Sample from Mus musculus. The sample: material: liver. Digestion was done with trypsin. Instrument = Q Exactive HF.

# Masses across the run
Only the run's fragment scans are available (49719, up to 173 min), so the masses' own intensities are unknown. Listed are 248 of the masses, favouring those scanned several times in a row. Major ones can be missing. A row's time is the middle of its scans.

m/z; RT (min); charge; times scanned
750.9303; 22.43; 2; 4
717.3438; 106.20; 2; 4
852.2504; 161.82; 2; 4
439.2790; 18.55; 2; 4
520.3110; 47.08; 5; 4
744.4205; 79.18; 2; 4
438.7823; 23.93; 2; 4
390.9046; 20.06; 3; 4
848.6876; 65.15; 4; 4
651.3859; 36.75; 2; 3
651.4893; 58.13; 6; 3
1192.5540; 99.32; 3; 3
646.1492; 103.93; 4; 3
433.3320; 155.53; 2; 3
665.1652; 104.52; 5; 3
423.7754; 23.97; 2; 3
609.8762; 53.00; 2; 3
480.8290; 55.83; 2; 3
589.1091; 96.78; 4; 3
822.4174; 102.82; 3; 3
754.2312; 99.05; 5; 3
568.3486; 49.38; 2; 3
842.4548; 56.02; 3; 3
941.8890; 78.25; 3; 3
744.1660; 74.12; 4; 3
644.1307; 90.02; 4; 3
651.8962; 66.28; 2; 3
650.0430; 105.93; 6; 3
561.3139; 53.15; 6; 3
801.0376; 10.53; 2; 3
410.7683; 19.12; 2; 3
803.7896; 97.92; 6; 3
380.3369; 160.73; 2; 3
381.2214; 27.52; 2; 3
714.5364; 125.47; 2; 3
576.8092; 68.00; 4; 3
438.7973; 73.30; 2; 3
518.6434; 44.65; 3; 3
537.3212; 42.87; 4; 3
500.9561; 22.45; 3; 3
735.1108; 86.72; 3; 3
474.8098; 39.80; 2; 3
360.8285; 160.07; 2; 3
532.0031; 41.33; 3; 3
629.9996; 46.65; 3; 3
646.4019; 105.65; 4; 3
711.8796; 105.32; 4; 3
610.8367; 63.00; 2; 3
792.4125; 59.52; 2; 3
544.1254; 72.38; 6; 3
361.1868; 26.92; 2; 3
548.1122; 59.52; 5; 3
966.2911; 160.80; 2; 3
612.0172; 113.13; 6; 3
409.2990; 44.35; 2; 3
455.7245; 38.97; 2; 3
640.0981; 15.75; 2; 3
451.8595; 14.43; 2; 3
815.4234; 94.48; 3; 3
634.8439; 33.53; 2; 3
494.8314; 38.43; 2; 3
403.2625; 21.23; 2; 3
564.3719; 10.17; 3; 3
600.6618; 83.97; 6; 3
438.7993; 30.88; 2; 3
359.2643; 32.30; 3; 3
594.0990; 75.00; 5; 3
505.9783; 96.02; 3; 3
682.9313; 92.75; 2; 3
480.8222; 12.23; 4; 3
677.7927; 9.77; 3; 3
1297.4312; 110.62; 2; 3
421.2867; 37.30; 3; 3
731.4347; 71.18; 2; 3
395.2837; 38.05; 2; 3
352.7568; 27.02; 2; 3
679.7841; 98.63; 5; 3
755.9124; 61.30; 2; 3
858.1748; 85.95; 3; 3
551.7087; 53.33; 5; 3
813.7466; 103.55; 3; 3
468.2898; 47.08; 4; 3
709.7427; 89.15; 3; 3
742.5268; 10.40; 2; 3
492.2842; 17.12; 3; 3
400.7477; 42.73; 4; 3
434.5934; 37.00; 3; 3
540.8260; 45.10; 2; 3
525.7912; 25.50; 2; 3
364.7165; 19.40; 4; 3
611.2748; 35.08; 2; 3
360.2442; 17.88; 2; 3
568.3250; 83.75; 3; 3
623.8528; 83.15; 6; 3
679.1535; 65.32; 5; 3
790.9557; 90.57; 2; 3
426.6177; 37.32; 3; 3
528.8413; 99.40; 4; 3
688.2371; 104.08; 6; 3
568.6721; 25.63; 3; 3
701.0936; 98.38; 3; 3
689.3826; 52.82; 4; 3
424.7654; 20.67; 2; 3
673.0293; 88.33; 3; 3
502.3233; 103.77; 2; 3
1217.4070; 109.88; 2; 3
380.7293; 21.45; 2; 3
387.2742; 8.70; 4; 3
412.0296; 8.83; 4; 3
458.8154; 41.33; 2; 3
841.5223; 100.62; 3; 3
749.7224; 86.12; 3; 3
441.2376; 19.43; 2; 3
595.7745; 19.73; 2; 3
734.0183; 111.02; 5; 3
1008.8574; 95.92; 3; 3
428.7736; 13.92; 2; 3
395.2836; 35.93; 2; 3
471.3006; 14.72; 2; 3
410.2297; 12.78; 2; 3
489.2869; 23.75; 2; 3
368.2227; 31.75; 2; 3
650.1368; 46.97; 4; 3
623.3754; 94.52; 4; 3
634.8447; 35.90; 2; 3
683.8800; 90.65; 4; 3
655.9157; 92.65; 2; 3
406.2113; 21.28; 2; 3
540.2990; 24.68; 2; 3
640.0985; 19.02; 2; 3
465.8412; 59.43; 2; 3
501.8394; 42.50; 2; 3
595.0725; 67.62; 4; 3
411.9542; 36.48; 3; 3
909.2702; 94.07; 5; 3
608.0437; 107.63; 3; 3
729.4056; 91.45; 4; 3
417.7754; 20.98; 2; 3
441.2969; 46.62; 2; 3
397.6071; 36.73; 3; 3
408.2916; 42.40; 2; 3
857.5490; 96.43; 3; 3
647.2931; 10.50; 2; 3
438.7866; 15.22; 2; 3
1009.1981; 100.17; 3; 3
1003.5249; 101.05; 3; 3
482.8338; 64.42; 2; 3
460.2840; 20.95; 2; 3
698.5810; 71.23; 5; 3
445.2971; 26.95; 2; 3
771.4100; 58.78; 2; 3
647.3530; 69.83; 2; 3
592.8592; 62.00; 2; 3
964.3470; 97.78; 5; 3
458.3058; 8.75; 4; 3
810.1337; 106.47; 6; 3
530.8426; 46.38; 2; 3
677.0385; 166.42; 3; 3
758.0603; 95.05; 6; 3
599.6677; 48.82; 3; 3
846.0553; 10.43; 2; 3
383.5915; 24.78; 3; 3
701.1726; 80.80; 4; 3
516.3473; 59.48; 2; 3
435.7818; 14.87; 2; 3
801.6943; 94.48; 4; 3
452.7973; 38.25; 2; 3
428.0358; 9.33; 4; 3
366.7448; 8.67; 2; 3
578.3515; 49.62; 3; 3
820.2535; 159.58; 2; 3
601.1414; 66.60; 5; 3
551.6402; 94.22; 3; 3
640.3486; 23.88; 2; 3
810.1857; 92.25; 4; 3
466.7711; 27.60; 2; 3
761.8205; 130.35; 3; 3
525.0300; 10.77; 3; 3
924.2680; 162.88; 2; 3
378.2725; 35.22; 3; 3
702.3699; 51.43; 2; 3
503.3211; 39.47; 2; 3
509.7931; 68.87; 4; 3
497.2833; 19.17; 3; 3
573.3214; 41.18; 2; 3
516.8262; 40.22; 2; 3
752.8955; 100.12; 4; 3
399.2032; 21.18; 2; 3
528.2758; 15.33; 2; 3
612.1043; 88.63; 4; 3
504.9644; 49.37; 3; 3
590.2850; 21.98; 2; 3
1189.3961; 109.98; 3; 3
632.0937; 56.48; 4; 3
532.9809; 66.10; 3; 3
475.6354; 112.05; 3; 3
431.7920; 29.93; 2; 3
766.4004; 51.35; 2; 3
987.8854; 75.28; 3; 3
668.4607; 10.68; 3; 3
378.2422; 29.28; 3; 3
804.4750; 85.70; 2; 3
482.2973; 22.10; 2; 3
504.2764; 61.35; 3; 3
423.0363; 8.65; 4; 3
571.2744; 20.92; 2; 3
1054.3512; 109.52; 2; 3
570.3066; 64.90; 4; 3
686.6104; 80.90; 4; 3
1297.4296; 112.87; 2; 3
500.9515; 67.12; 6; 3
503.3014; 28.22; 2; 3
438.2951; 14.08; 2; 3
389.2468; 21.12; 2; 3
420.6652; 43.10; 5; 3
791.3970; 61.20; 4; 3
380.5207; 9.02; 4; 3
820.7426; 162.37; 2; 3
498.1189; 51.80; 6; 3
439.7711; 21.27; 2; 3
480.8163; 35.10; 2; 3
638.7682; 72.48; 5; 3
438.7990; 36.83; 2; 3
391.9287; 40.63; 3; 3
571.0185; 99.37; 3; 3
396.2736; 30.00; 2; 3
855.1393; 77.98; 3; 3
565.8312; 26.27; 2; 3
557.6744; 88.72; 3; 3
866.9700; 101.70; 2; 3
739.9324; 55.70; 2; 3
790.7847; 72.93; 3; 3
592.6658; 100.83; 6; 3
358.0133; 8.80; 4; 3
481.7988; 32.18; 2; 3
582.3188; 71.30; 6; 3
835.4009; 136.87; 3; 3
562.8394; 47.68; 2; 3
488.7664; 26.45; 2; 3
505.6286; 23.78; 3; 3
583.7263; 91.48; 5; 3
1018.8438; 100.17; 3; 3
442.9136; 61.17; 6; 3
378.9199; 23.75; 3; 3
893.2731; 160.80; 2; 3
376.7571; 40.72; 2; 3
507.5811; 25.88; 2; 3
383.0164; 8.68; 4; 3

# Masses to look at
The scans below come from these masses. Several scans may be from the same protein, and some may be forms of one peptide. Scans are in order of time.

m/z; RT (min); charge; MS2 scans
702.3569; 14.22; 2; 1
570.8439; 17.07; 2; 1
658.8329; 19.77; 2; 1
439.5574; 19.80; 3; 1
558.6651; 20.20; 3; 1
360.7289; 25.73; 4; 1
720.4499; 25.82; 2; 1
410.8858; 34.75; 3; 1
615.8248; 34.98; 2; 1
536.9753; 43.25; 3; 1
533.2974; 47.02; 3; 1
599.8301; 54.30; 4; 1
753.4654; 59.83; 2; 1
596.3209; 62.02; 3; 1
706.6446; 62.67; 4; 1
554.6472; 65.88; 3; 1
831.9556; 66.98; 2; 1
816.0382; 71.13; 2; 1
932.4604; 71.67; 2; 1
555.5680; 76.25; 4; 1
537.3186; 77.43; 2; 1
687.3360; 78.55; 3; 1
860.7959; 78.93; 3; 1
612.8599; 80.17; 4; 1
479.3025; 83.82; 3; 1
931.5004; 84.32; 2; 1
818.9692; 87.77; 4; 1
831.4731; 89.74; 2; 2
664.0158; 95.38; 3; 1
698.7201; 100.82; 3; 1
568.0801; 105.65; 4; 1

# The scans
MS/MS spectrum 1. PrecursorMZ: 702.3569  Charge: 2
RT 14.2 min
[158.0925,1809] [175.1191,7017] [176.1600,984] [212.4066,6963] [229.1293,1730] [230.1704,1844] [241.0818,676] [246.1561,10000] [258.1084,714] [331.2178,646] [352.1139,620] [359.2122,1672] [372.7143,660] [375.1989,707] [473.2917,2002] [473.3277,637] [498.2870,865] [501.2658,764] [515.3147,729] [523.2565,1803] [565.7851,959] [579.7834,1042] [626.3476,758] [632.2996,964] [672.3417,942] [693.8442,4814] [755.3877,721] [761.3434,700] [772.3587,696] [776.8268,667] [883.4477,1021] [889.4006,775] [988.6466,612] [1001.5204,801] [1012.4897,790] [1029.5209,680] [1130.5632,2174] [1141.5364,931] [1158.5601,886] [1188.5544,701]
Assignments: 175.1191 (y1), 246.1561 (y2), 375.1989 (y3), 632.2996 (y5), 761.3434 (y6), 889.4006 (y7), 523.2565 (y8++), 359.2122 (b1), 515.3147 (b2), 1029.5209 (b6), 1158.5601 (b7), 579.7834 (b7++), 158.0925 (y1-NH3), 229.1293 (y2-NH3), 498.2870 (b2-NH3), 626.3476 (b3-NH3), 755.3877 (b4-NH3), 883.4477 (b5-NH3), 1012.4897 (b6-NH3), 1141.5364 (b7-NH3), 331.2178 (a1), 1001.5204 (a6), 1130.5632 (a7), 693.8442 (p-NH3++), 258.1084 (int. QE), 230.1704 (cleaved tag)
Peptide: (tmt)-ERQEQEEAR (99%)
Source protein: Src substrate cortactin (Cttn, Q60598)

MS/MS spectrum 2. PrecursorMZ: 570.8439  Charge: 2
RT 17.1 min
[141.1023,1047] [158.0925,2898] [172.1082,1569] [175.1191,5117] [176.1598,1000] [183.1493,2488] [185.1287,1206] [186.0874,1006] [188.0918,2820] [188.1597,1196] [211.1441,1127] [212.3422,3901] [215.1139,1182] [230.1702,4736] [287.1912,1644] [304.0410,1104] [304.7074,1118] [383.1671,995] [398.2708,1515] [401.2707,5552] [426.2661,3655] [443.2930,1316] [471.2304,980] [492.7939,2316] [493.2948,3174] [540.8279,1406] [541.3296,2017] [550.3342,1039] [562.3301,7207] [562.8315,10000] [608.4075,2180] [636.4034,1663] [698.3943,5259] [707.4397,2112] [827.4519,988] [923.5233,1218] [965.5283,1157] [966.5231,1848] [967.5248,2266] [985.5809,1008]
Assignments: 175.1191 (y1), 698.3943 (y7), 287.1912 (b1), 443.2930 (b2), 158.0925 (y1-NH3), 215.1139 (y2-NH3), 471.2304 (y5-NH3), 426.2661 (b2-NH3), 636.4034 (b4-NH3), 707.4397 (b5-NH3), 562.3301 (p-NH3++), 230.1702 (cleaved tag), 562.8315 (p-NH3++ isotope)
Peptide: (tmt)-GRPIAGQGR (90%)
Source protein: Copper chaperone for superoxide dismutase (Ccs, Q9WU84)

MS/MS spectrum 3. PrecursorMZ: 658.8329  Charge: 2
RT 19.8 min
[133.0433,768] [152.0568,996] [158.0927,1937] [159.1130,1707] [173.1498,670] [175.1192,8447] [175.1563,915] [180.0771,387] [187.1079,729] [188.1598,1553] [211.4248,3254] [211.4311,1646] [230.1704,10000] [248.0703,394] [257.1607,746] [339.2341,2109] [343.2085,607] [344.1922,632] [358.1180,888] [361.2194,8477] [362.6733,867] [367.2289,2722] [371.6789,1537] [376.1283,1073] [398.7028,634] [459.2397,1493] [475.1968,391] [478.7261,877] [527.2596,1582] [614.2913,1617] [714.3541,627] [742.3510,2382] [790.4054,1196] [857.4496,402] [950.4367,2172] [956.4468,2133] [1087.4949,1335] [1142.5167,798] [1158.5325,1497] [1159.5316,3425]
Assignments: 175.1192 (y1), 361.2194 (y3), 790.4054 (y7), 950.4367 (y8), 367.2289 (b1), 527.2596 (b2), 614.2913 (b3), 742.3510 (b4), 371.6789 (b4++), 956.4468 (b6), 478.7261 (b6++), 158.0927 (y1-NH3), 257.1607 (y2-NH3), 343.2085 (y3-H2O), 344.1922 (y3-NH3), 362.6733 (b4-H2O++), 339.2341 (a1), 714.3541 (a4), 159.1130 (int. SV-CO), 187.1079 (int. SV), 248.0703 (int. C(cam)S), 358.1180 (int. C(cam)SQ-H2O), 376.1283 (int. C(cam)SQ), 475.1968 (int. C(cam)SQV), 133.0433 (immonium C(cam)), 230.1704 (cleaved tag)
Peptide: (tmt)-HC(cam)SQVDSVR (99%)
Source protein: Src substrate cortactin (Cttn, Q60598)

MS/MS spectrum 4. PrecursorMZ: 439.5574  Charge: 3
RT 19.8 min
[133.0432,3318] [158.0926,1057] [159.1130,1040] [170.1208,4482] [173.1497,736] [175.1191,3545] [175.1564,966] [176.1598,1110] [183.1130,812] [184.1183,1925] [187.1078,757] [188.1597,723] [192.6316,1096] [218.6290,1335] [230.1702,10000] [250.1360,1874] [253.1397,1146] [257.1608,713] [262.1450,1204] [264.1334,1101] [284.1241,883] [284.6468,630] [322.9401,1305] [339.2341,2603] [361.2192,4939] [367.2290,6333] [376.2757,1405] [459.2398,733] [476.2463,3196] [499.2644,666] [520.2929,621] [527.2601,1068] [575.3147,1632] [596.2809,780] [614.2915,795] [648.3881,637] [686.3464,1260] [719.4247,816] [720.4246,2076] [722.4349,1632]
The same neutral mass as scan 3, in a different charge state and at about the same time. Shared peaks include that scan's b1, b2, b3, y1 and y3.
Assignments: 175.1191 (y1), 361.2192 (y3), 476.2463 (y4), 575.3147 (y5), 367.2290 (b1), 184.1183 (b1++), 527.2601 (b2), 264.1334 (b2++), 614.2915 (b3), 158.0926 (y1-NH3), 257.1608 (y2-NH3), 686.3464 (y6-NH3), 596.2809 (b3-H2O), 339.2341 (a1), 499.2644 (a2), 159.1130 (int. SV-CO), 187.1078 (int. SV), 133.0432 (immonium C(cam)), 230.1702 (cleaved tag)
Peptide: (tmt)-HC(cam)SQVDSVR (99%)
Source protein: Src substrate cortactin (Cttn, Q60598)

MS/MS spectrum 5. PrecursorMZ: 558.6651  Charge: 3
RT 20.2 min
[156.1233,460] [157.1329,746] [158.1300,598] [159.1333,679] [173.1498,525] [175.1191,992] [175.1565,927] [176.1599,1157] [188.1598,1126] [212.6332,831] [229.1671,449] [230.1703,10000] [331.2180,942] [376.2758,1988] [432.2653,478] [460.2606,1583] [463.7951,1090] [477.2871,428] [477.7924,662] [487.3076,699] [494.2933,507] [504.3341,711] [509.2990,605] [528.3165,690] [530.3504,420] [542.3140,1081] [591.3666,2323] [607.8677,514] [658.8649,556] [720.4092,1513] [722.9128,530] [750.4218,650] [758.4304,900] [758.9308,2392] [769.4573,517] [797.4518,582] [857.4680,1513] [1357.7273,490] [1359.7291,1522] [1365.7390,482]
Assignments: 376.2758 (y1), 504.3341 (y2), 591.3666 (y3), 720.4092 (y4), 857.4680 (y5), 607.8677 (y6++), 331.2180 (b1), 460.2606 (b2), 477.7924 (b4++), 542.3140 (b5++), 487.3076 (y2-NH3), 432.2653 (a2), 230.1703 (cleaved tag)
Peptide: (tmt)-TEK(tmt)HESQK(tmt) (99%)
Source protein: Src substrate cortactin (Cttn, Q60598)

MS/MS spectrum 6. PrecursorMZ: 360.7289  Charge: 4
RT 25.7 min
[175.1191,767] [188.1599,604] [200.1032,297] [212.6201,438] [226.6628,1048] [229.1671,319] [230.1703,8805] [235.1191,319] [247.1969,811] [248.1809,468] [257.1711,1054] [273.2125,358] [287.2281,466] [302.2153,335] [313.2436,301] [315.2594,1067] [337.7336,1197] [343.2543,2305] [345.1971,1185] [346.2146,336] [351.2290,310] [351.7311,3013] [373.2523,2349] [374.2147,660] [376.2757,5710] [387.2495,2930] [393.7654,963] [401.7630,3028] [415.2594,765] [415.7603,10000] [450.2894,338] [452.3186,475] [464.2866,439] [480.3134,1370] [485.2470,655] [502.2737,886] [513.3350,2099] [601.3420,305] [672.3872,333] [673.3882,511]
Assignments: 376.2757 (y1), 513.3350 (y2), 257.1711 (y2++), 345.1971 (b1), 351.7311 (b2++), 387.2495 (b3++), 415.7603 (b4++), 464.2866 (b5++), 235.1191 (int. PH), 230.1703 (cleaved tag)
Peptide: (tmt)-DK(tmt)AGPHK(tmt) (99%)
Source protein: Cytochrome c oxidase subunit 5A, mitochondrial (Cox5a, P12787)

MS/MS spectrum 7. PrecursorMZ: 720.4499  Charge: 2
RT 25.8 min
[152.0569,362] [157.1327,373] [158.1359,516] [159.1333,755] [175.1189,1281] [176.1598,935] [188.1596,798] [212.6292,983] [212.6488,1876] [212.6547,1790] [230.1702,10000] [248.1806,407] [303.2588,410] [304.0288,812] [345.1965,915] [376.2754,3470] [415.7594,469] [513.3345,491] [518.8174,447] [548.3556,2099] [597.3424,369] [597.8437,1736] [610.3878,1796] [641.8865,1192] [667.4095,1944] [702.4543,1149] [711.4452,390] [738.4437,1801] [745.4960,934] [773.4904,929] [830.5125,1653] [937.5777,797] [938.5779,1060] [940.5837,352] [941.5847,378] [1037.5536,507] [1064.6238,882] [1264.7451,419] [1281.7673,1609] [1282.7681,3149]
Same neutral mass as scan 6, in a different charge state and at about the same time. Recurring here: scan 6's b1, b4++, y1 and y2.
Assignments: 376.2754 (y1), 513.3345 (y2), 610.3878 (y3), 667.4095 (y4), 738.4437 (y5), 548.3556 (y6++), 345.1965 (b1), 702.4543 (b2), 773.4904 (b3), 830.5125 (b4), 415.7594 (b4++), 1064.6238 (b6), 745.4960 (a3), 711.4452 (p-H2O++), 230.1702 (cleaved tag)
Peptide: (tmt)-DK(tmt)AGPHK(tmt) (99%)
Source protein: Cytochrome c oxidase subunit 5A, mitochondrial (Cox5a, P12787)

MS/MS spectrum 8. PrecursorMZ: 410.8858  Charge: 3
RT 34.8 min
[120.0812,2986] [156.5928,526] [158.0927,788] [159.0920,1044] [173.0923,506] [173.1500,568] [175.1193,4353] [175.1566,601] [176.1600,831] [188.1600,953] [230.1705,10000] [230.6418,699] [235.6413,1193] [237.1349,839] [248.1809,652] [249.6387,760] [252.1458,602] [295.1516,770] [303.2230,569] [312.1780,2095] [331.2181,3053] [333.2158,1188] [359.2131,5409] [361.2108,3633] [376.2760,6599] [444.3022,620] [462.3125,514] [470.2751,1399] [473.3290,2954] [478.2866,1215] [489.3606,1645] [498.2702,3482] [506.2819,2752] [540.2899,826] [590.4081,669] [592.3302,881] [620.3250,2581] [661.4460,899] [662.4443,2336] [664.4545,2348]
Assignments: 175.1193 (y1), 312.1780 (y2), 156.5928 (y2++), 540.2899 (y4), 359.2131 (b1), 506.2819 (b2), 620.3250 (b3), 158.0927 (y1-NH3), 295.1516 (y2-NH3), 331.2181 (a1), 478.2866 (a2), 592.3302 (a3), 120.0812 (immonium F), 230.1705 (cleaved tag)
Peptide: (tmt)-EFNAEVHR (99%)
Source protein: Large ribosomal subunit protein uL18 (Rpl5, P47962)

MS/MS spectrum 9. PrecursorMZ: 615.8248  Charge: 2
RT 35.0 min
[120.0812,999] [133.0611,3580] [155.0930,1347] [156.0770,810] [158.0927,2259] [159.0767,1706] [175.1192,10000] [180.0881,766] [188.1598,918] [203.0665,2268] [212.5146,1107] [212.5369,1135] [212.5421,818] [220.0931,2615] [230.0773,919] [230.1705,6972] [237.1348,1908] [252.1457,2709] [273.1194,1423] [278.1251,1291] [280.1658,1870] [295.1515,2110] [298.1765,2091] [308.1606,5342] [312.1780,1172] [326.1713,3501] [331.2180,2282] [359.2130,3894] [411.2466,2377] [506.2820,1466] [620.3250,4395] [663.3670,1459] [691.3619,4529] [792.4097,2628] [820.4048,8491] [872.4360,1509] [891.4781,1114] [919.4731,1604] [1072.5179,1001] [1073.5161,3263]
The same neutral mass as scan 8, in a different charge state and at about the same time. Recurring here: scan 8's b1, b2, b3, y1 and y2.
Assignments: 175.1192 (y1), 312.1780 (y2), 411.2466 (y3), 872.4360 (y7), 359.2130 (b1), 506.2820 (b2), 620.3250 (b3), 691.3619 (b4), 820.4048 (b5), 919.4731 (b6), 158.0927 (y1-NH3), 295.1515 (y2-NH3), 331.2180 (a1), 663.3670 (a4), 792.4097 (a5), 891.4781 (a6), 237.1348 (int. VH), 120.0812 (immonium F), 230.1705 (cleaved tag)
Peptide: (tmt)-EFNAEVHR (99%)
Source protein: Large ribosomal subunit protein uL18 (Rpl5, P47962)

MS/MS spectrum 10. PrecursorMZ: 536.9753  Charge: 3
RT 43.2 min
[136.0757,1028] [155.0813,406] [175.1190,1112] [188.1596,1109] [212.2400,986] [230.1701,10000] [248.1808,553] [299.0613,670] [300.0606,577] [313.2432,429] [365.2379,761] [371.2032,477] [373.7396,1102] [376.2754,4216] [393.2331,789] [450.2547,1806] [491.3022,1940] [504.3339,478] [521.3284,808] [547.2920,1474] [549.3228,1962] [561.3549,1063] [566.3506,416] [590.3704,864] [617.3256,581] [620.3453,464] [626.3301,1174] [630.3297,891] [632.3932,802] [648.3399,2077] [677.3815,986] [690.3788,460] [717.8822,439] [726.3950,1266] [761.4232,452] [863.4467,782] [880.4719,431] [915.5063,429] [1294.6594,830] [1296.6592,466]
Assignments: 376.2754 (y1), 491.3022 (y2), 590.3704 (y3), 373.7396 (y4++), 393.2331 (b1), 450.2547 (b2), 549.3228 (b3), 677.3815 (b4), 863.4467 (b6), 617.3256 (b9++), 915.5063 (y6-NH3), 365.2379 (a1), 521.3284 (a3), 371.2032 (int. DRV), 136.0757 (immonium Y), 230.1701 (cleaved tag)
Peptide: (tmt)-YGVQADRVDK(tmt) (99%)
Source protein: Src substrate cortactin (Cttn, Q60598)

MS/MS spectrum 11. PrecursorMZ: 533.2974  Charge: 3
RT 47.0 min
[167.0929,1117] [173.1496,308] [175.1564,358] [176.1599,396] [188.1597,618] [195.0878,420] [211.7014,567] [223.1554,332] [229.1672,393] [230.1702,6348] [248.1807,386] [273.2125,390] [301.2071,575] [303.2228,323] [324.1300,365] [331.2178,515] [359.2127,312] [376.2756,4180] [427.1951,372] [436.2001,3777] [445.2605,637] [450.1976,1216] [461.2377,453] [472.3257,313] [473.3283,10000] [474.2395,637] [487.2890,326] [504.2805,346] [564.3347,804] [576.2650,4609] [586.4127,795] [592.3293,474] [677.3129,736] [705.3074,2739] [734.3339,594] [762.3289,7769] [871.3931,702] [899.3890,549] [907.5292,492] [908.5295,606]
Assignments: 376.2756 (y1), 473.3283 (y2), 586.4127 (y3), 301.2071 (b1), 461.2377 (b2), 576.2650 (b3), 705.3074 (b4), 762.3289 (b5), 899.3890 (b6), 450.1976 (b6++), 273.2125 (a1), 677.3129 (a4), 734.3339 (a5), 871.3931 (a6), 167.0929 (int. GH-CO), 195.0878 (int. GH), 324.1300 (int. EGH), 230.1702 (cleaved tag)
Peptide: (tmt)-AC(cam)DEGHIIPK(tmt) (99%)
Source protein: Isovaleryl-CoA dehydrogenase, mitochondrial (Ivd, Q9JHI5)

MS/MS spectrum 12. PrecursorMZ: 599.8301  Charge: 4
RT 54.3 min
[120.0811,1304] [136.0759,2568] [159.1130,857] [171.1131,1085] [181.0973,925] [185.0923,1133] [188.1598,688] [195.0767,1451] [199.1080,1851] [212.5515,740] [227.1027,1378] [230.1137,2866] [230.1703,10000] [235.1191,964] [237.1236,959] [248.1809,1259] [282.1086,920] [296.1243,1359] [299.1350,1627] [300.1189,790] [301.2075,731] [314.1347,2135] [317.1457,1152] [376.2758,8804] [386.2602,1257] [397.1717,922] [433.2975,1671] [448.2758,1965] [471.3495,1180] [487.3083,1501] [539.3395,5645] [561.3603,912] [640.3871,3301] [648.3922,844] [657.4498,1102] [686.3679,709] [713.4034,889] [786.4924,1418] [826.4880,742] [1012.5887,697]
Assignments: 376.2758 (y1), 539.3395 (y2), 640.3871 (y3), 230.1137 (b2), 317.1457 (b3), 299.1350 (b3-H2O), 300.1189 (b3-NH3), 296.1243 (int. PTD-H2O), 314.1347 (int. PTD), 657.4498 (int. SVLK(tmt)), 713.4034 (int. K(tmt)EPE), 136.0759 (immonium Y), 230.1703 (cleaved tag)
Peptide: TQSVLK(tmt)EPEPTDTTTYK(tmt) (90%)
Source protein: NADH dehydrogenase [ubiquinone] flavoprotein 3, mitochondrial (Ndufv3, Q8BK30)

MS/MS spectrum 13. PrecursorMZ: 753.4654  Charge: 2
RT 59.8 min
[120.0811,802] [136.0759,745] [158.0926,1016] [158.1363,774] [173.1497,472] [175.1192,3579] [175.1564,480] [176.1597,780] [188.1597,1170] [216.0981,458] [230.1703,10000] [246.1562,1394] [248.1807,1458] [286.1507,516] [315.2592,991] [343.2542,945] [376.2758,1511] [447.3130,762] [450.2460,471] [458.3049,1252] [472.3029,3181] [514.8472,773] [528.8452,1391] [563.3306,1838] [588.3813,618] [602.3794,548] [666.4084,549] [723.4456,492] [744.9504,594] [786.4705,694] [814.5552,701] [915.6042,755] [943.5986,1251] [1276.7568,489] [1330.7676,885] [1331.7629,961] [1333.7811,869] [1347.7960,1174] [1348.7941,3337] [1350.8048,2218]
Assignments: 175.1192 (y1), 450.2460 (y3), 563.3306 (y4), 343.2542 (b1), 814.5552 (b3), 943.5986 (b4), 472.3029 (b4++), 528.8452 (b5++), 602.3794 (b6++), 666.4084 (b7++), 158.0926 (y1-NH3), 286.1507 (y2-NH3), 315.2592 (a1), 915.6042 (a4), 744.9504 (p-NH3++), 120.0811 (immonium F), 230.1703 (cleaved tag)
Peptide: (tmt)-LK(tmt)NELFQR (99%)
Source protein: Hydroxyacyl-coenzyme A dehydrogenase, mitochondrial (Hadh, Q61425)

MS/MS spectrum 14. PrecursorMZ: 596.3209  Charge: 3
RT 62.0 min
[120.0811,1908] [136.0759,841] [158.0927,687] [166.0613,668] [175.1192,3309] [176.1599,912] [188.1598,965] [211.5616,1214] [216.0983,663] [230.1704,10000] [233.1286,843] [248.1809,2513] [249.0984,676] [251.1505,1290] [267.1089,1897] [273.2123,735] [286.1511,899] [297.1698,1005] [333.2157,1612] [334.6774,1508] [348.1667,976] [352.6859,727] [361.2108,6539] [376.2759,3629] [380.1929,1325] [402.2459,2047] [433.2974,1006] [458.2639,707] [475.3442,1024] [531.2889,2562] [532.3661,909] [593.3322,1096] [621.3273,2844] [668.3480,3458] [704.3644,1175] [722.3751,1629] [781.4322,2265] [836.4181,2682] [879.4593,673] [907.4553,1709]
Assignments: 175.1192 (y1), 402.2459 (y3), 531.2889 (y4), 668.3480 (y5), 334.6774 (y5++), 781.4322 (y6), 361.2108 (b1), 458.2639 (b2), 621.3273 (b3), 722.3751 (b4), 836.4181 (b5), 907.4553 (b6), 158.0927 (y1-NH3), 286.1511 (y2-NH3), 704.3644 (b4-H2O), 333.2157 (a1), 593.3322 (a3), 879.4593 (a6), 216.0983 (int. TN), 249.0984 (int. HE-H2O), 251.1505 (int. IH), 267.1089 (int. HE), 380.1929 (int. IHE), 136.0759 (immonium Y), 230.1704 (cleaved tag)
Peptide: (tmt)-MPYTNAVIHEVQR (99%)
Source protein: Cytochrome P450 2D9 (Cyp2d9, P11714) (or a close relative)

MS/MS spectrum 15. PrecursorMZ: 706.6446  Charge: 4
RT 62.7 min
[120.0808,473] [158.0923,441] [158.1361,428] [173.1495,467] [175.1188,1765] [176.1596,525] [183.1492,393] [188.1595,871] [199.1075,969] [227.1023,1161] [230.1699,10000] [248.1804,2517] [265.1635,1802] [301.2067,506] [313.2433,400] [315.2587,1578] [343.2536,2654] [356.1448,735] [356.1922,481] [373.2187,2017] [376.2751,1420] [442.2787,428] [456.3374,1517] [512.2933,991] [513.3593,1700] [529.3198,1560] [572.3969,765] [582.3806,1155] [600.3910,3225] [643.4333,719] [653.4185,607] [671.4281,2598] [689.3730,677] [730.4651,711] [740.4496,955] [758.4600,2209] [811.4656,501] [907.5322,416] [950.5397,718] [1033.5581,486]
Assignments: 175.1188 (y1), 373.2187 (y3), 529.3198 (y4), 265.1635 (y4++), 442.2787 (y9+++), 1033.5581 (y15++), 689.3730 (y15+++), 343.2536 (b1), 456.3374 (b2), 513.3593 (b3), 600.3910 (b4), 671.4281 (b5), 758.4600 (b6), 158.0923 (y1-NH3), 356.1922 (y3-NH3), 512.2933 (y4-NH3), 950.5397 (y8-NH3), 582.3806 (b4-H2O), 653.4185 (b5-H2O), 740.4496 (b6-H2O), 315.2587 (a1), 572.3969 (a4), 643.4333 (a5), 730.4651 (a6), 199.1075 (int. PT), 227.1023 (int. PE), 356.1448 (int. PEE), 230.1699 (cleaved tag)
Peptide: (tmt)-ILGSASPEEEQEK(tmt)PILDRPTR (99%)
Source protein: SUZ RNA-binding domain-containing (Szrd1, Q6NXN1)

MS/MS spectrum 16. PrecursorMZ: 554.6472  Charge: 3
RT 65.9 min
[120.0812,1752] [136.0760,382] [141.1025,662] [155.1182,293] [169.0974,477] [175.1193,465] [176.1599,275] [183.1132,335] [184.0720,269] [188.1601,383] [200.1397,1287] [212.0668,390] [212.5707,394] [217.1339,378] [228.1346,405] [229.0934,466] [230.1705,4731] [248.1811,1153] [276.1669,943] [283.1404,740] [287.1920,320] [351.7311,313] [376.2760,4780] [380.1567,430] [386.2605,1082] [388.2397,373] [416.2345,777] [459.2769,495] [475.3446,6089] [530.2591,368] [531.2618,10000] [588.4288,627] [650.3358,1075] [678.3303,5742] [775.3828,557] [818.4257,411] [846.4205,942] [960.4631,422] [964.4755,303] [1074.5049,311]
Assignments: 376.2760 (y1), 475.3446 (y2), 588.4288 (y3), 287.1920 (b1), 416.2345 (b2), 531.2618 (b3), 678.3303 (b4), 775.3828 (b5), 846.4205 (b6), 960.4631 (b7), 1074.5049 (b8), 388.2397 (a2), 650.3358 (a4), 818.4257 (a6), 141.1025 (int. PA-CO), 169.0974 (int. PA), 200.1397 (int. NI-CO), 228.1346 (int. NI), 229.0934 (int. NN), 283.1404 (int. PAN), 120.0812 (immonium F), 230.1705 (cleaved tag)
Peptide: (tmt)-GEDFPANNIVK(tmt) (99%)
Source protein: Translocon-associated protein subunit alpha (Ssr1, Q9CY50)

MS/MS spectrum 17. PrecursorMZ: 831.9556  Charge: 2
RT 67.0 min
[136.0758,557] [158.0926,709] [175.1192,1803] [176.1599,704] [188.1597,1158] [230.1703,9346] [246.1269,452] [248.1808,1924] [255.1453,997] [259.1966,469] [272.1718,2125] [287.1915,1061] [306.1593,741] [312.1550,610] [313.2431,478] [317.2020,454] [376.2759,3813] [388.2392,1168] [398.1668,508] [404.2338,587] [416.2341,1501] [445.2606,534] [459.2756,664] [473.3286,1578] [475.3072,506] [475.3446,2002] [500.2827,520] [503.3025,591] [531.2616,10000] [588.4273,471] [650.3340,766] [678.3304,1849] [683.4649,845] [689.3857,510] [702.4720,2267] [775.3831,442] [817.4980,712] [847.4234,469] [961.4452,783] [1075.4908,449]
Relative to scan 16, the neutral mass is about 0.98 Da heavier. The peaks in common include scan 16's b1, b2, b3, b4, b5, y1, y2 and y3. Moved by the same mass: that scan's b7 to 961.4452, b8 to 1075.4908.
Assignments: 376.2759 (y1), 475.3446 (y2), 588.4273 (y3), 702.4720 (y4), 817.4980 (y5), 287.1915 (b1), 416.2341 (b2), 531.2616 (b3), 678.3304 (b4), 775.3831 (b5), 961.4452 (b7), 1075.4908 (b8), 259.1966 (a1), 388.2392 (a2), 650.3340 (a4), 398.1668 (int. PAN(deam)N), 230.1703 (cleaved tag)
Peptide: (tmt)-GEDFPAN(deam)NIVK(tmt) (99%)
Source protein: Translocon-associated protein subunit alpha (Ssr1, Q9CY50)

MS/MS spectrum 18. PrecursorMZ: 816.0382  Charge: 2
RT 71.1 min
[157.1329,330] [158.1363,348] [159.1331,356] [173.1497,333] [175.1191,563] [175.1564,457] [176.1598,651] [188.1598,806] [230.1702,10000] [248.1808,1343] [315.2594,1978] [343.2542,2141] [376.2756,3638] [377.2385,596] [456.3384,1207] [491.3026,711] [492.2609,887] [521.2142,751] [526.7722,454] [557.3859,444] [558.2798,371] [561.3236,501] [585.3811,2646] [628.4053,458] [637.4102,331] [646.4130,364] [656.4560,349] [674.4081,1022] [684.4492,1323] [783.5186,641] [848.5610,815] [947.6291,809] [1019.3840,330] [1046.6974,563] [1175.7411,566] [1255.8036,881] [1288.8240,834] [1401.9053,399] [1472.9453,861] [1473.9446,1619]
Assignments: 376.2756 (y1), 491.3026 (y2), 848.5610 (y3), 947.6291 (y4), 1046.6974 (y5), 1175.7411 (y6), 1288.8240 (y7), 343.2542 (b1), 456.3384 (b2), 585.3811 (b3), 684.4492 (b4), 783.5186 (b5), 1255.8036 (b7), 628.4053 (b7++), 315.2594 (a1), 557.3859 (a3), 656.4560 (a4), 230.1702 (cleaved tag)
Peptide: (tmt)-ILEVVK(tmt)DK(tmt) (99%)
Source protein: Cytochrome c oxidase subunit 5A, mitochondrial (Cox5a, P12787)

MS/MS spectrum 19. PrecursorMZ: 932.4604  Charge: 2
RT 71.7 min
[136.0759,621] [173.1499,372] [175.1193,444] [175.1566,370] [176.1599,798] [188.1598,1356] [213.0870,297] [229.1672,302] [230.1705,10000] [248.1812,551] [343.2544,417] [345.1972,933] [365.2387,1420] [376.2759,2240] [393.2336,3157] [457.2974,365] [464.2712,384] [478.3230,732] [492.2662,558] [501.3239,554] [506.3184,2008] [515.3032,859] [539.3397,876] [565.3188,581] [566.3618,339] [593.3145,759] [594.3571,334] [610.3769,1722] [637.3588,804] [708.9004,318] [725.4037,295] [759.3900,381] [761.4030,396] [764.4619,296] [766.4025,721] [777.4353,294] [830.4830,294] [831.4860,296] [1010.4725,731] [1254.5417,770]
Assignments: 376.2759 (y1), 539.3397 (y2), 610.3769 (y3), 725.4037 (y4), 393.2336 (b1), 506.3184 (b2), 637.3588 (b3), 766.4025 (b4), 1010.4725 (b6), 1254.5417 (b8), 365.2387 (a1), 478.3230 (a2), 136.0759 (immonium Y), 230.1705 (cleaved tag)
Peptide: (tmt)-YLMEEDEDAYK(tmt) (99%)
Source protein: Large ribosomal subunit protein uL18 (Rpl5, P47962)

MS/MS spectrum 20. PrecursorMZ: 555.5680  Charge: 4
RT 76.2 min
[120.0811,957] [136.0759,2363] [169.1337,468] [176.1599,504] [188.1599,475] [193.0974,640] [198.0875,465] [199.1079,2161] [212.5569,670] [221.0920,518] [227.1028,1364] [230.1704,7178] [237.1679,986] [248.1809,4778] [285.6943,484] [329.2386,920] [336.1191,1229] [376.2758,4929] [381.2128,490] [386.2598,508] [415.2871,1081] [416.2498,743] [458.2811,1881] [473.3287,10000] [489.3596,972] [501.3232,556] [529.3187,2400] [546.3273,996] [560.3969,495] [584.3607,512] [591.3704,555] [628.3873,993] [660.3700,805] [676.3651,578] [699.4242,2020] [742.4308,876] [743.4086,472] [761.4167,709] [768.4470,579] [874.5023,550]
Assignments: 376.2758 (y1), 473.3287 (y2), 237.1679 (y2++), 699.4242 (y4), 415.2871 (b2), 546.3273 (b3), 660.3700 (b4), 761.4167 (b5), 381.2128 (b5++), 874.5023 (b6), 584.3607 (y3-H2O), 743.4086 (b5-H2O), 193.0974 (int. GY-CO), 199.1079 (int. PE-CO), 221.0920 (int. GY), 227.1028 (int. PE), 336.1191 (int. GYD), 136.0759 (immonium Y), 230.1704 (cleaved tag)
Peptide: K(tmt)GMNTLVGYDLVPEPK(tmt) (75%); else (tmt)-KGMNTLVGYDLVPEPK(tmt) (20%)
Localization is not certain.
Source protein: Cytochrome c oxidase subunit 5A, mitochondrial (Cox5a, P12787)

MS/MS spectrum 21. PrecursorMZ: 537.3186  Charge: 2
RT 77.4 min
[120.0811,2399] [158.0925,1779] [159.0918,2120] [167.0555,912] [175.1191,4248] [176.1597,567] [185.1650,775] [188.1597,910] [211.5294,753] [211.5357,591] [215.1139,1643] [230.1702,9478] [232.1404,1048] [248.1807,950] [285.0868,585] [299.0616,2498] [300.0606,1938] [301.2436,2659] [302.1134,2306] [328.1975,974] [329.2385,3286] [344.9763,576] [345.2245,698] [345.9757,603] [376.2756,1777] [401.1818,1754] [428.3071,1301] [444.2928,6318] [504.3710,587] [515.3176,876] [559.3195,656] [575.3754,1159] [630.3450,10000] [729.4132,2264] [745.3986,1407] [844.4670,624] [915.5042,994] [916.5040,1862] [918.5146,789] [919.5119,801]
Assignments: 175.1191 (y1), 232.1404 (y2), 345.2245 (y3), 444.2928 (y4), 559.3195 (y5), 745.3986 (y6), 329.2385 (b1), 515.3176 (b2), 630.3450 (b3), 729.4132 (b4), 158.0925 (y1-NH3), 215.1139 (y2-NH3), 328.1975 (y3-NH3), 301.2436 (a1), 302.1134 (int. WD), 401.1818 (int. WDV), 159.0918 (immonium W), 230.1702 (cleaved tag)
Peptide: (tmt)-VWDVIGR (99%)
Source protein: Copper chaperone for superoxide dismutase (Ccs, Q9WU84)

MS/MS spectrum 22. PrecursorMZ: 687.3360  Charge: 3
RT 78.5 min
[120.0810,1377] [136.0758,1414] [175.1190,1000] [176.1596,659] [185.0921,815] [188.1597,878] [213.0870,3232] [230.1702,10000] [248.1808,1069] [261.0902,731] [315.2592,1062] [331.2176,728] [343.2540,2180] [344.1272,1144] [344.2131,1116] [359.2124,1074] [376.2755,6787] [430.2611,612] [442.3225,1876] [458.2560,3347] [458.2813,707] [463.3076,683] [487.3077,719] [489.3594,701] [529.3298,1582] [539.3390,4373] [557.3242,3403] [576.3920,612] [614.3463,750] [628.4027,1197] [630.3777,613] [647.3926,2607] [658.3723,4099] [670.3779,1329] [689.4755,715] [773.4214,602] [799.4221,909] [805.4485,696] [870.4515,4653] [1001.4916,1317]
Assignments: 376.2755 (y1), 539.3390 (y2), 670.3779 (y3), 799.4221 (y4), 344.2131 (b1), 458.2560 (b2), 557.3242 (b3), 658.3723 (b4), 870.4515 (b6), 1001.4916 (b7), 430.2611 (a2), 529.3298 (a3), 630.3777 (a4), 185.0921 (int. PD-CO), 213.0870 (int. PD), 261.0902 (int. ME), 344.1272 (int. PDM), 136.0758 (immonium Y), 230.1702 (cleaved tag)
Peptide: (tmt)-NNVTPDMMEEMYK(tmt) (99%)
Source protein: Large ribosomal subunit protein uL18 (Rpl5, P47962)

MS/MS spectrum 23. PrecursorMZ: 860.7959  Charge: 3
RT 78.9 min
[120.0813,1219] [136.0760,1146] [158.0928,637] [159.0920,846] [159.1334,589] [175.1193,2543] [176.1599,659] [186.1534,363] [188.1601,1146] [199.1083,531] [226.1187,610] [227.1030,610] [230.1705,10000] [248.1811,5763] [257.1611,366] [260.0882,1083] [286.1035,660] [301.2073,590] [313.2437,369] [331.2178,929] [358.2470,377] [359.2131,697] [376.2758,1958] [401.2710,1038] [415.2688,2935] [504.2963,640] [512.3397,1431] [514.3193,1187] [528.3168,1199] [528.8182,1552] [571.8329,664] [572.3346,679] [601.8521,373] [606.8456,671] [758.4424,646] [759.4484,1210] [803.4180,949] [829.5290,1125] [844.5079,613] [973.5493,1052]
Assignments: 175.1193 (y1), 504.2963 (y4), 844.5079 (y7), 973.5493 (y8), 301.2073 (b1), 358.2470 (b3++), 829.5290 (b4), 415.2688 (b4++), 528.3168 (b6++), 571.8329 (b7++), 803.4180 (b11++), 158.0928 (y1-NH3), 257.1611 (y2-NH3), 120.0813 (immonium F), 230.1705 (cleaved tag), 528.8182 (b6++ isotope), 572.3346 (b7++ isotope)
Peptide: (tmt)-AK(tmt)GNPESSFNDENLLMVVR selected as M+2 (99%)
Source protein: Cytochrome P450 2D9 (Cyp2d9, P11714)

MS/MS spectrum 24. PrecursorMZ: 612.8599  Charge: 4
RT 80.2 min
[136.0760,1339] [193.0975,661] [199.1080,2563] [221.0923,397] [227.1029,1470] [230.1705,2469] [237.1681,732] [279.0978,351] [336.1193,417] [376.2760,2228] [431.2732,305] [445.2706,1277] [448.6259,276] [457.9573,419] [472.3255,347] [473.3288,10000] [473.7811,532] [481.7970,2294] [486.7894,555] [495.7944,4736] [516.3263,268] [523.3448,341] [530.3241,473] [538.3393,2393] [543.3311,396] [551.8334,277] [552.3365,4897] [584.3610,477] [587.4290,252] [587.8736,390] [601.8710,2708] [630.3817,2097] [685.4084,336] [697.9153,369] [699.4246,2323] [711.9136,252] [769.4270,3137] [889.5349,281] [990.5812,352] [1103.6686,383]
Assignments: 376.2760 (y1), 473.3288 (y2), 237.1681 (y2++), 699.4246 (y4), 587.4290 (b1), 889.5349 (b4), 445.2706 (b4++), 990.5812 (b5), 495.7944 (b5++), 1103.6686 (b6), 552.3365 (b6++), 601.8710 (b7++), 630.3817 (b8++), 711.9136 (b9++), 769.4270 (b10++), 584.3610 (y3-H2O), 486.7894 (b5-H2O++), 543.3311 (b6-H2O++), 193.0975 (int. GY-CO), 199.1080 (int. PE-CO), 221.0923 (int. GY), 227.1029 (int. PE), 279.0978 (int. YD), 336.1193 (int. GYD), 136.0760 (immonium Y), 230.1705 (cleaved tag)
Peptide: (tmt)-K(tmt)GMNTLVGYDLVPEPK(tmt) (99%)
Source protein: Cytochrome c oxidase subunit 5A, mitochondrial (Cox5a, P12787)

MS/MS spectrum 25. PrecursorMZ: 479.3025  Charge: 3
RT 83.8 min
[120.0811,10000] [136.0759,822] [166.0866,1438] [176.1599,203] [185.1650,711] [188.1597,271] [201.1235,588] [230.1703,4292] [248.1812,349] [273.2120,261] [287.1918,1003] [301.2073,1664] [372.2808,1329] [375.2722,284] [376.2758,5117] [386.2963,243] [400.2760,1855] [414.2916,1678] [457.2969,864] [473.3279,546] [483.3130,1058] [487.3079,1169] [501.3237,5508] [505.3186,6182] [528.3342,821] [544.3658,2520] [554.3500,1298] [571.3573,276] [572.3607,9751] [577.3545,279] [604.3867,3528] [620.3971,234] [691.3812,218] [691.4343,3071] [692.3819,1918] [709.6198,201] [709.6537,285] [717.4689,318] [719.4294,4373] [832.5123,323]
Assignments: 376.2758 (y1), 505.3186 (y2), 604.3867 (y3), 717.4689 (y4), 287.1918 (b1), 400.2760 (b2), 501.3237 (b3), 572.3607 (b4), 719.4294 (b5), 832.5123 (b6), 487.3079 (y2-H2O), 483.3130 (b3-H2O), 554.3500 (b4-H2O), 372.2808 (a2), 473.3279 (a3), 544.3658 (a4), 691.4343 (a5), 120.0811 (immonium F), 230.1703 (cleaved tag)
Peptide: (tmt)-GITAFIVEK(tmt) (99%)
Source protein: Isovaleryl-CoA dehydrogenase, mitochondrial (Ivd, Q9JHI5)

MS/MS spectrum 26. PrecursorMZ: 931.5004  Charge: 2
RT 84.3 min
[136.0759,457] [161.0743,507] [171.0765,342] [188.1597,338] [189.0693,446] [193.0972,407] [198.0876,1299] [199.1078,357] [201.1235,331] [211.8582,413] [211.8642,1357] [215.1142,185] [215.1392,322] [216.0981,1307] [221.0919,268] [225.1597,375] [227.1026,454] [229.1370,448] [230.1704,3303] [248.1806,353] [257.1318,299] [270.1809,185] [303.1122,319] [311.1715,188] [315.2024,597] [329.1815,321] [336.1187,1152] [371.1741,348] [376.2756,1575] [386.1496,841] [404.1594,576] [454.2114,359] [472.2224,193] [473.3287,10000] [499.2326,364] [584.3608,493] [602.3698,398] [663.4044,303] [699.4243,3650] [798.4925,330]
Relative to scan 24, this peptide measures about 586.42 Da lighter. Shared peaks include that scan's y1, y2 and y4. Moved by the same mass: that scan's b4 to 303.1122 (b3 here), b5 to 404.1594 (b4 here).
Assignments: 376.2756 (y1), 473.3287 (y2), 602.3698 (y3), 699.4243 (y4), 798.4925 (y5), 189.0693 (b2), 303.1122 (b3), 404.1594 (b4), 584.3608 (y3-H2O), 386.1496 (b4-H2O), 499.2326 (b5-H2O), 161.0743 (a2), 193.0972 (int. GY-CO), 198.0876 (int. NT-H2O), 199.1078 (int. PE-CO), 215.1392 (int. TL), 216.0981 (int. NT), 221.0919 (int. GY), 227.1026 (int. PE), 270.1809 (int. LVG), 311.1715 (int. NTL-H2O), 329.1815 (int. NTL), 336.1187 (int. GYD), 136.0759 (immonium Y), 230.1704 (cleaved tag)
Peptide: GMNTLVGYDLVPEPK(tmt) (99%)
Source protein: Cytochrome c oxidase subunit 5A, mitochondrial (Cox5a, P12787)

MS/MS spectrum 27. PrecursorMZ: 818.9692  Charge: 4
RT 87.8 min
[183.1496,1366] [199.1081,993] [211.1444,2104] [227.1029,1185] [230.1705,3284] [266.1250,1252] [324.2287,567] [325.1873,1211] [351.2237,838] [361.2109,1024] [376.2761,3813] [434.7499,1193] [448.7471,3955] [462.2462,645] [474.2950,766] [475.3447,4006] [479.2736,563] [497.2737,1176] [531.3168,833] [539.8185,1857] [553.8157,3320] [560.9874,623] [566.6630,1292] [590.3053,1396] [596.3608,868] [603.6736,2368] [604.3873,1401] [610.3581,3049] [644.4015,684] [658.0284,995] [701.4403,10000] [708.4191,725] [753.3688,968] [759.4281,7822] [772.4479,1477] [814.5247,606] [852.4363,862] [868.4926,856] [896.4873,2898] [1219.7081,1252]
Assignments: 376.2761 (y1), 475.3447 (y2), 604.3873 (y3), 701.4403 (y4), 351.2237 (y4++), 814.5247 (y5), 361.2109 (b1), 474.2950 (b2), 531.3168 (b3), 644.4015 (b4), 759.4281 (b5), 896.4873 (b6), 448.7471 (b6++), 497.2737 (b7++), 553.8157 (b8++), 1219.7081 (b9), 610.3581 (b9++), 708.4191 (b11++), 772.4479 (b12++), 560.9874 (b13+++), 603.6736 (b14+++), 658.0284 (b15+++), 868.4926 (a6), 183.1496 (int. PL-CO), 199.1081 (int. PE-CO), 211.1444 (int. PL), 227.1029 (int. PE), 266.1250 (int. QH), 324.2287 (int. PLI), 325.1873 (int. PVQ), 462.2462 (int. PVQH), 590.3053 (int. PVQHQ), 753.3688 (int. PVQHQY), 230.1705 (cleaved tag)
Peptide: (tmt)-MIGLDHPLIPVQHQYVVTSTIPEVK(tmt) (99%)
Source protein: Dimethylglycine dehydrogenase, mitochondrial (Dmgdh, Q9DBT9)

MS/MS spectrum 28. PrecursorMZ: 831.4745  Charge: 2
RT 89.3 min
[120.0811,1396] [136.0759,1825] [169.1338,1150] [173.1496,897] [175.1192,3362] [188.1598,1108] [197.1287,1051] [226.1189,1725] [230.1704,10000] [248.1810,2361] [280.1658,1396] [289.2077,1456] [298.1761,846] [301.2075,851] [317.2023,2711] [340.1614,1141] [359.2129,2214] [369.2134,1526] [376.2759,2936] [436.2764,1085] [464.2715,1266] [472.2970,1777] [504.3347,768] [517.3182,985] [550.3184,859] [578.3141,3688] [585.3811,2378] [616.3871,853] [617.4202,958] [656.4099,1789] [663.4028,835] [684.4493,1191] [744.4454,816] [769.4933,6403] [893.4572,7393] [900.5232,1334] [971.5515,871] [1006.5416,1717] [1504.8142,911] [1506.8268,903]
Assignments: 175.1192 (y1), 656.4099 (y6), 769.4933 (y7), 971.5515 (y9), 317.2023 (b1), 464.2715 (b2), 578.3141 (b3), 893.4572 (b6), 1006.5416 (b7), 289.2077 (a1), 436.2764 (a2), 550.3184 (a3), 169.1338 (int. PV-CO), 197.1287 (int. PV), 280.1658 (int. PVT-H2O), 298.1761 (int. PVT), 369.2134 (int. PVTA), 120.0811 (immonium F), 230.1704 (cleaved tag)
Peptide: (tmt)-SFNISDIPVTAIR (99%)
Source protein: Dimethylglycine dehydrogenase, mitochondrial (Dmgdh, Q9DBT9)

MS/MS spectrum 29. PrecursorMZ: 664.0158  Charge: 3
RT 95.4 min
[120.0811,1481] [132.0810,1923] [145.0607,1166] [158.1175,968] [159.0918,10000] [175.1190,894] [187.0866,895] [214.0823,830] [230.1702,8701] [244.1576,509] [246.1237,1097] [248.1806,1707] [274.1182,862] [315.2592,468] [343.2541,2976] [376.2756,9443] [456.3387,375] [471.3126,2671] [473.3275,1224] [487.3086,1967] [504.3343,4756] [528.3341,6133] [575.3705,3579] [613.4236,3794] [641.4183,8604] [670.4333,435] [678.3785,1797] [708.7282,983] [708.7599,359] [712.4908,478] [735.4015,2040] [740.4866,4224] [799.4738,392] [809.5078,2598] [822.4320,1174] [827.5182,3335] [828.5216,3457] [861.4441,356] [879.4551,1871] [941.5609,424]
Assignments: none
Peptide: no peptide assigned

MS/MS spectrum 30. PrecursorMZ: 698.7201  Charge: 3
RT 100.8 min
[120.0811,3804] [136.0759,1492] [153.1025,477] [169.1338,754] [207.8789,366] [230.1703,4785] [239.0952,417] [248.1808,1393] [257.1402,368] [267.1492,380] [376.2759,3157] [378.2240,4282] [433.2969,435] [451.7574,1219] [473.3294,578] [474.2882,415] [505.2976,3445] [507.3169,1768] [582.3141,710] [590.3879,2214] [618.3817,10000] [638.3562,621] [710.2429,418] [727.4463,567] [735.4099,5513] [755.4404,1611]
Assignments: 376.2759 (y1), 507.3169 (y2), 638.3562 (y3), 735.4099 (y4), 505.2976 (b3), 618.3817 (b4), 755.4404 (b5), 378.2240 (b5++), 451.7574 (b6++), 582.3141 (b8++), 590.3879 (a4), 727.4463 (a5), 120.0811 (immonium F), 230.1703 (cleaved tag)
Peptide: (tmt)-FAGLHFFNPVPMMK(tmt) (99%)
Source protein: Hydroxyacyl-coenzyme A dehydrogenase, mitochondrial (Hadh, Q61425)

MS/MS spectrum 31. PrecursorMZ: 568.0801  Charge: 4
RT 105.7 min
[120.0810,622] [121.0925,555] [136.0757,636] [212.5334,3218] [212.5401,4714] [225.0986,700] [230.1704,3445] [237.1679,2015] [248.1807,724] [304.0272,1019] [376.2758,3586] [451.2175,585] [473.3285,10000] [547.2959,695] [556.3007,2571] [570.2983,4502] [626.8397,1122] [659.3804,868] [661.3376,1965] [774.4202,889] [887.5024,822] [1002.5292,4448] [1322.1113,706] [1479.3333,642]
Assignments: 376.2758 (y1), 473.3285 (y2), 237.1679 (y2++), 661.3376 (b4), 774.4202 (b5), 887.5024 (b6), 1002.5292 (b7), 570.2983 (b8++), 626.8397 (b9++), 120.0810 (immonium F), 230.1704 (cleaved tag)
Peptide: (tmt)-DSTQLLDHLFANVIPK(tmt) (99%)
Source protein: Dimethylglycine dehydrogenase, mitochondrial (Dmgdh, Q9DBT9)

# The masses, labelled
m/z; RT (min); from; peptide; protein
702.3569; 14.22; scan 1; (tmt)-ERQEQEEAR; Cttn
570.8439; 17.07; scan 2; (tmt)-GRPIAGQGR; Ccs
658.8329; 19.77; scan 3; (tmt)-HC(cam)SQVDSVR; Cttn
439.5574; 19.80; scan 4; (tmt)-HC(cam)SQVDSVR; Cttn
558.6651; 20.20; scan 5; (tmt)-TEK(tmt)HESQK(tmt); Cttn
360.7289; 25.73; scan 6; (tmt)-DK(tmt)AGPHK(tmt); Cox5a
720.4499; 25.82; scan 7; (tmt)-DK(tmt)AGPHK(tmt); Cox5a
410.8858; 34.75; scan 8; (tmt)-EFNAEVHR; Rpl5
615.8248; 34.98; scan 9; (tmt)-EFNAEVHR; Rpl5
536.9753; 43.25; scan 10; (tmt)-YGVQADRVDK(tmt); Cttn
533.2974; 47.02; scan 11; (tmt)-AC(cam)DEGHIIPK(tmt); Ivd
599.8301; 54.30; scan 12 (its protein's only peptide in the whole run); TQSVLK(tmt)EPEPTDTTTYK(tmt); Ndufv3 (rests on one peptide)
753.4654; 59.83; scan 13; (tmt)-LK(tmt)NELFQR; Hadh
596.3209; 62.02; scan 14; (tmt)-MPYTNAVIHEVQR; Cyp2d9 (or a close relative)
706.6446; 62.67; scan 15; (tmt)-ILGSASPEEEQEK(tmt)PILDRPTR; Szrd1
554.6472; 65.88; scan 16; (tmt)-GEDFPANNIVK(tmt); Ssr1
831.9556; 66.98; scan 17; (tmt)-GEDFPAN(deam)NIVK(tmt); Ssr1
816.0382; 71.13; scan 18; (tmt)-ILEVVK(tmt)DK(tmt); Cox5a
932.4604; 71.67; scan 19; (tmt)-YLMEEDEDAYK(tmt); Rpl5
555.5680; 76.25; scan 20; K(tmt)GMNTLVGYDLVPEPK(tmt) (site uncertain); Cox5a
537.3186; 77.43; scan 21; (tmt)-VWDVIGR; Ccs
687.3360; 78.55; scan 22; (tmt)-NNVTPDMMEEMYK(tmt); Rpl5
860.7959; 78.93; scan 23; (tmt)-AK(tmt)GNPESSFNDENLLMVVR selected as M+2; Cyp2d9
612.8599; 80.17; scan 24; (tmt)-K(tmt)GMNTLVGYDLVPEPK(tmt); Cox5a
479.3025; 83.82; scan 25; (tmt)-GITAFIVEK(tmt); Ivd
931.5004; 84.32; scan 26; GMNTLVGYDLVPEPK(tmt); Cox5a
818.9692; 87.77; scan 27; (tmt)-MIGLDHPLIPVQHQYVVTSTIPEVK(tmt); Dmgdh
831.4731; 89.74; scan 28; (tmt)-SFNISDIPVTAIR; Dmgdh
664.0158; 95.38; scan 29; not assigned; -
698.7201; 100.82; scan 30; (tmt)-FAGLHFFNPVPMMK(tmt); Hadh
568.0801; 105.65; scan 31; (tmt)-DSTQLLDHLFANVIPK(tmt); Dmgdh

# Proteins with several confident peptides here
- Scans 1, 3, 4, 5 and 10: 4 peptides of Src substrate cortactin (Cttn, Q60598). These scans cover residues 111-119, 162-171, 182-189 and 380-388 of its 546 residues.
- Scans 2 and 21: 2 peptides of Copper chaperone for superoxide dismutase (Ccs, Q9WU84). These scans cover residues 190-196 and 256-264 of its 274 residues.
- Scans 6, 7, 18, 20, 24 and 26: 4 peptides of Cytochrome c oxidase subunit 5A, mitochondrial (Cox5a, P12787). These scans cover residues 68-83 and 104-116 of its 146 residues.
- Scans 8, 9, 19 and 22: 3 peptides of Large ribosomal subunit protein uL18 (Rpl5, P47962). These scans cover residues 189-196, 210-220 and 229-241 of its 297 residues.
- Scans 11 and 25: 2 peptides of Isovaleryl-CoA dehydrogenase, mitochondrial (Ivd, Q9JHI5). These scans cover residues 222-230 and 347-356 of its 424 residues.
- Scans 13 and 30: 2 peptides of Hydroxyacyl-coenzyme A dehydrogenase, mitochondrial (Hadh, Q61425). These scans cover residues 126-133 and 166-179 of its 314 residues.
- Scans 14 and 23: 2 peptides of Cytochrome P450 2D9 (Cyp2d9, P11714). These scans cover residues 285-303 and 356-368 of its 504 residues. 1 of the peptides could also come from a close relative.
- Scans 27, 28 and 31: 3 peptides of Dimethylglycine dehydrogenase, mitochondrial (Dmgdh, Q9DBT9). These scans cover residues 251-275, 539-554 and 654-666 of its 869 residues.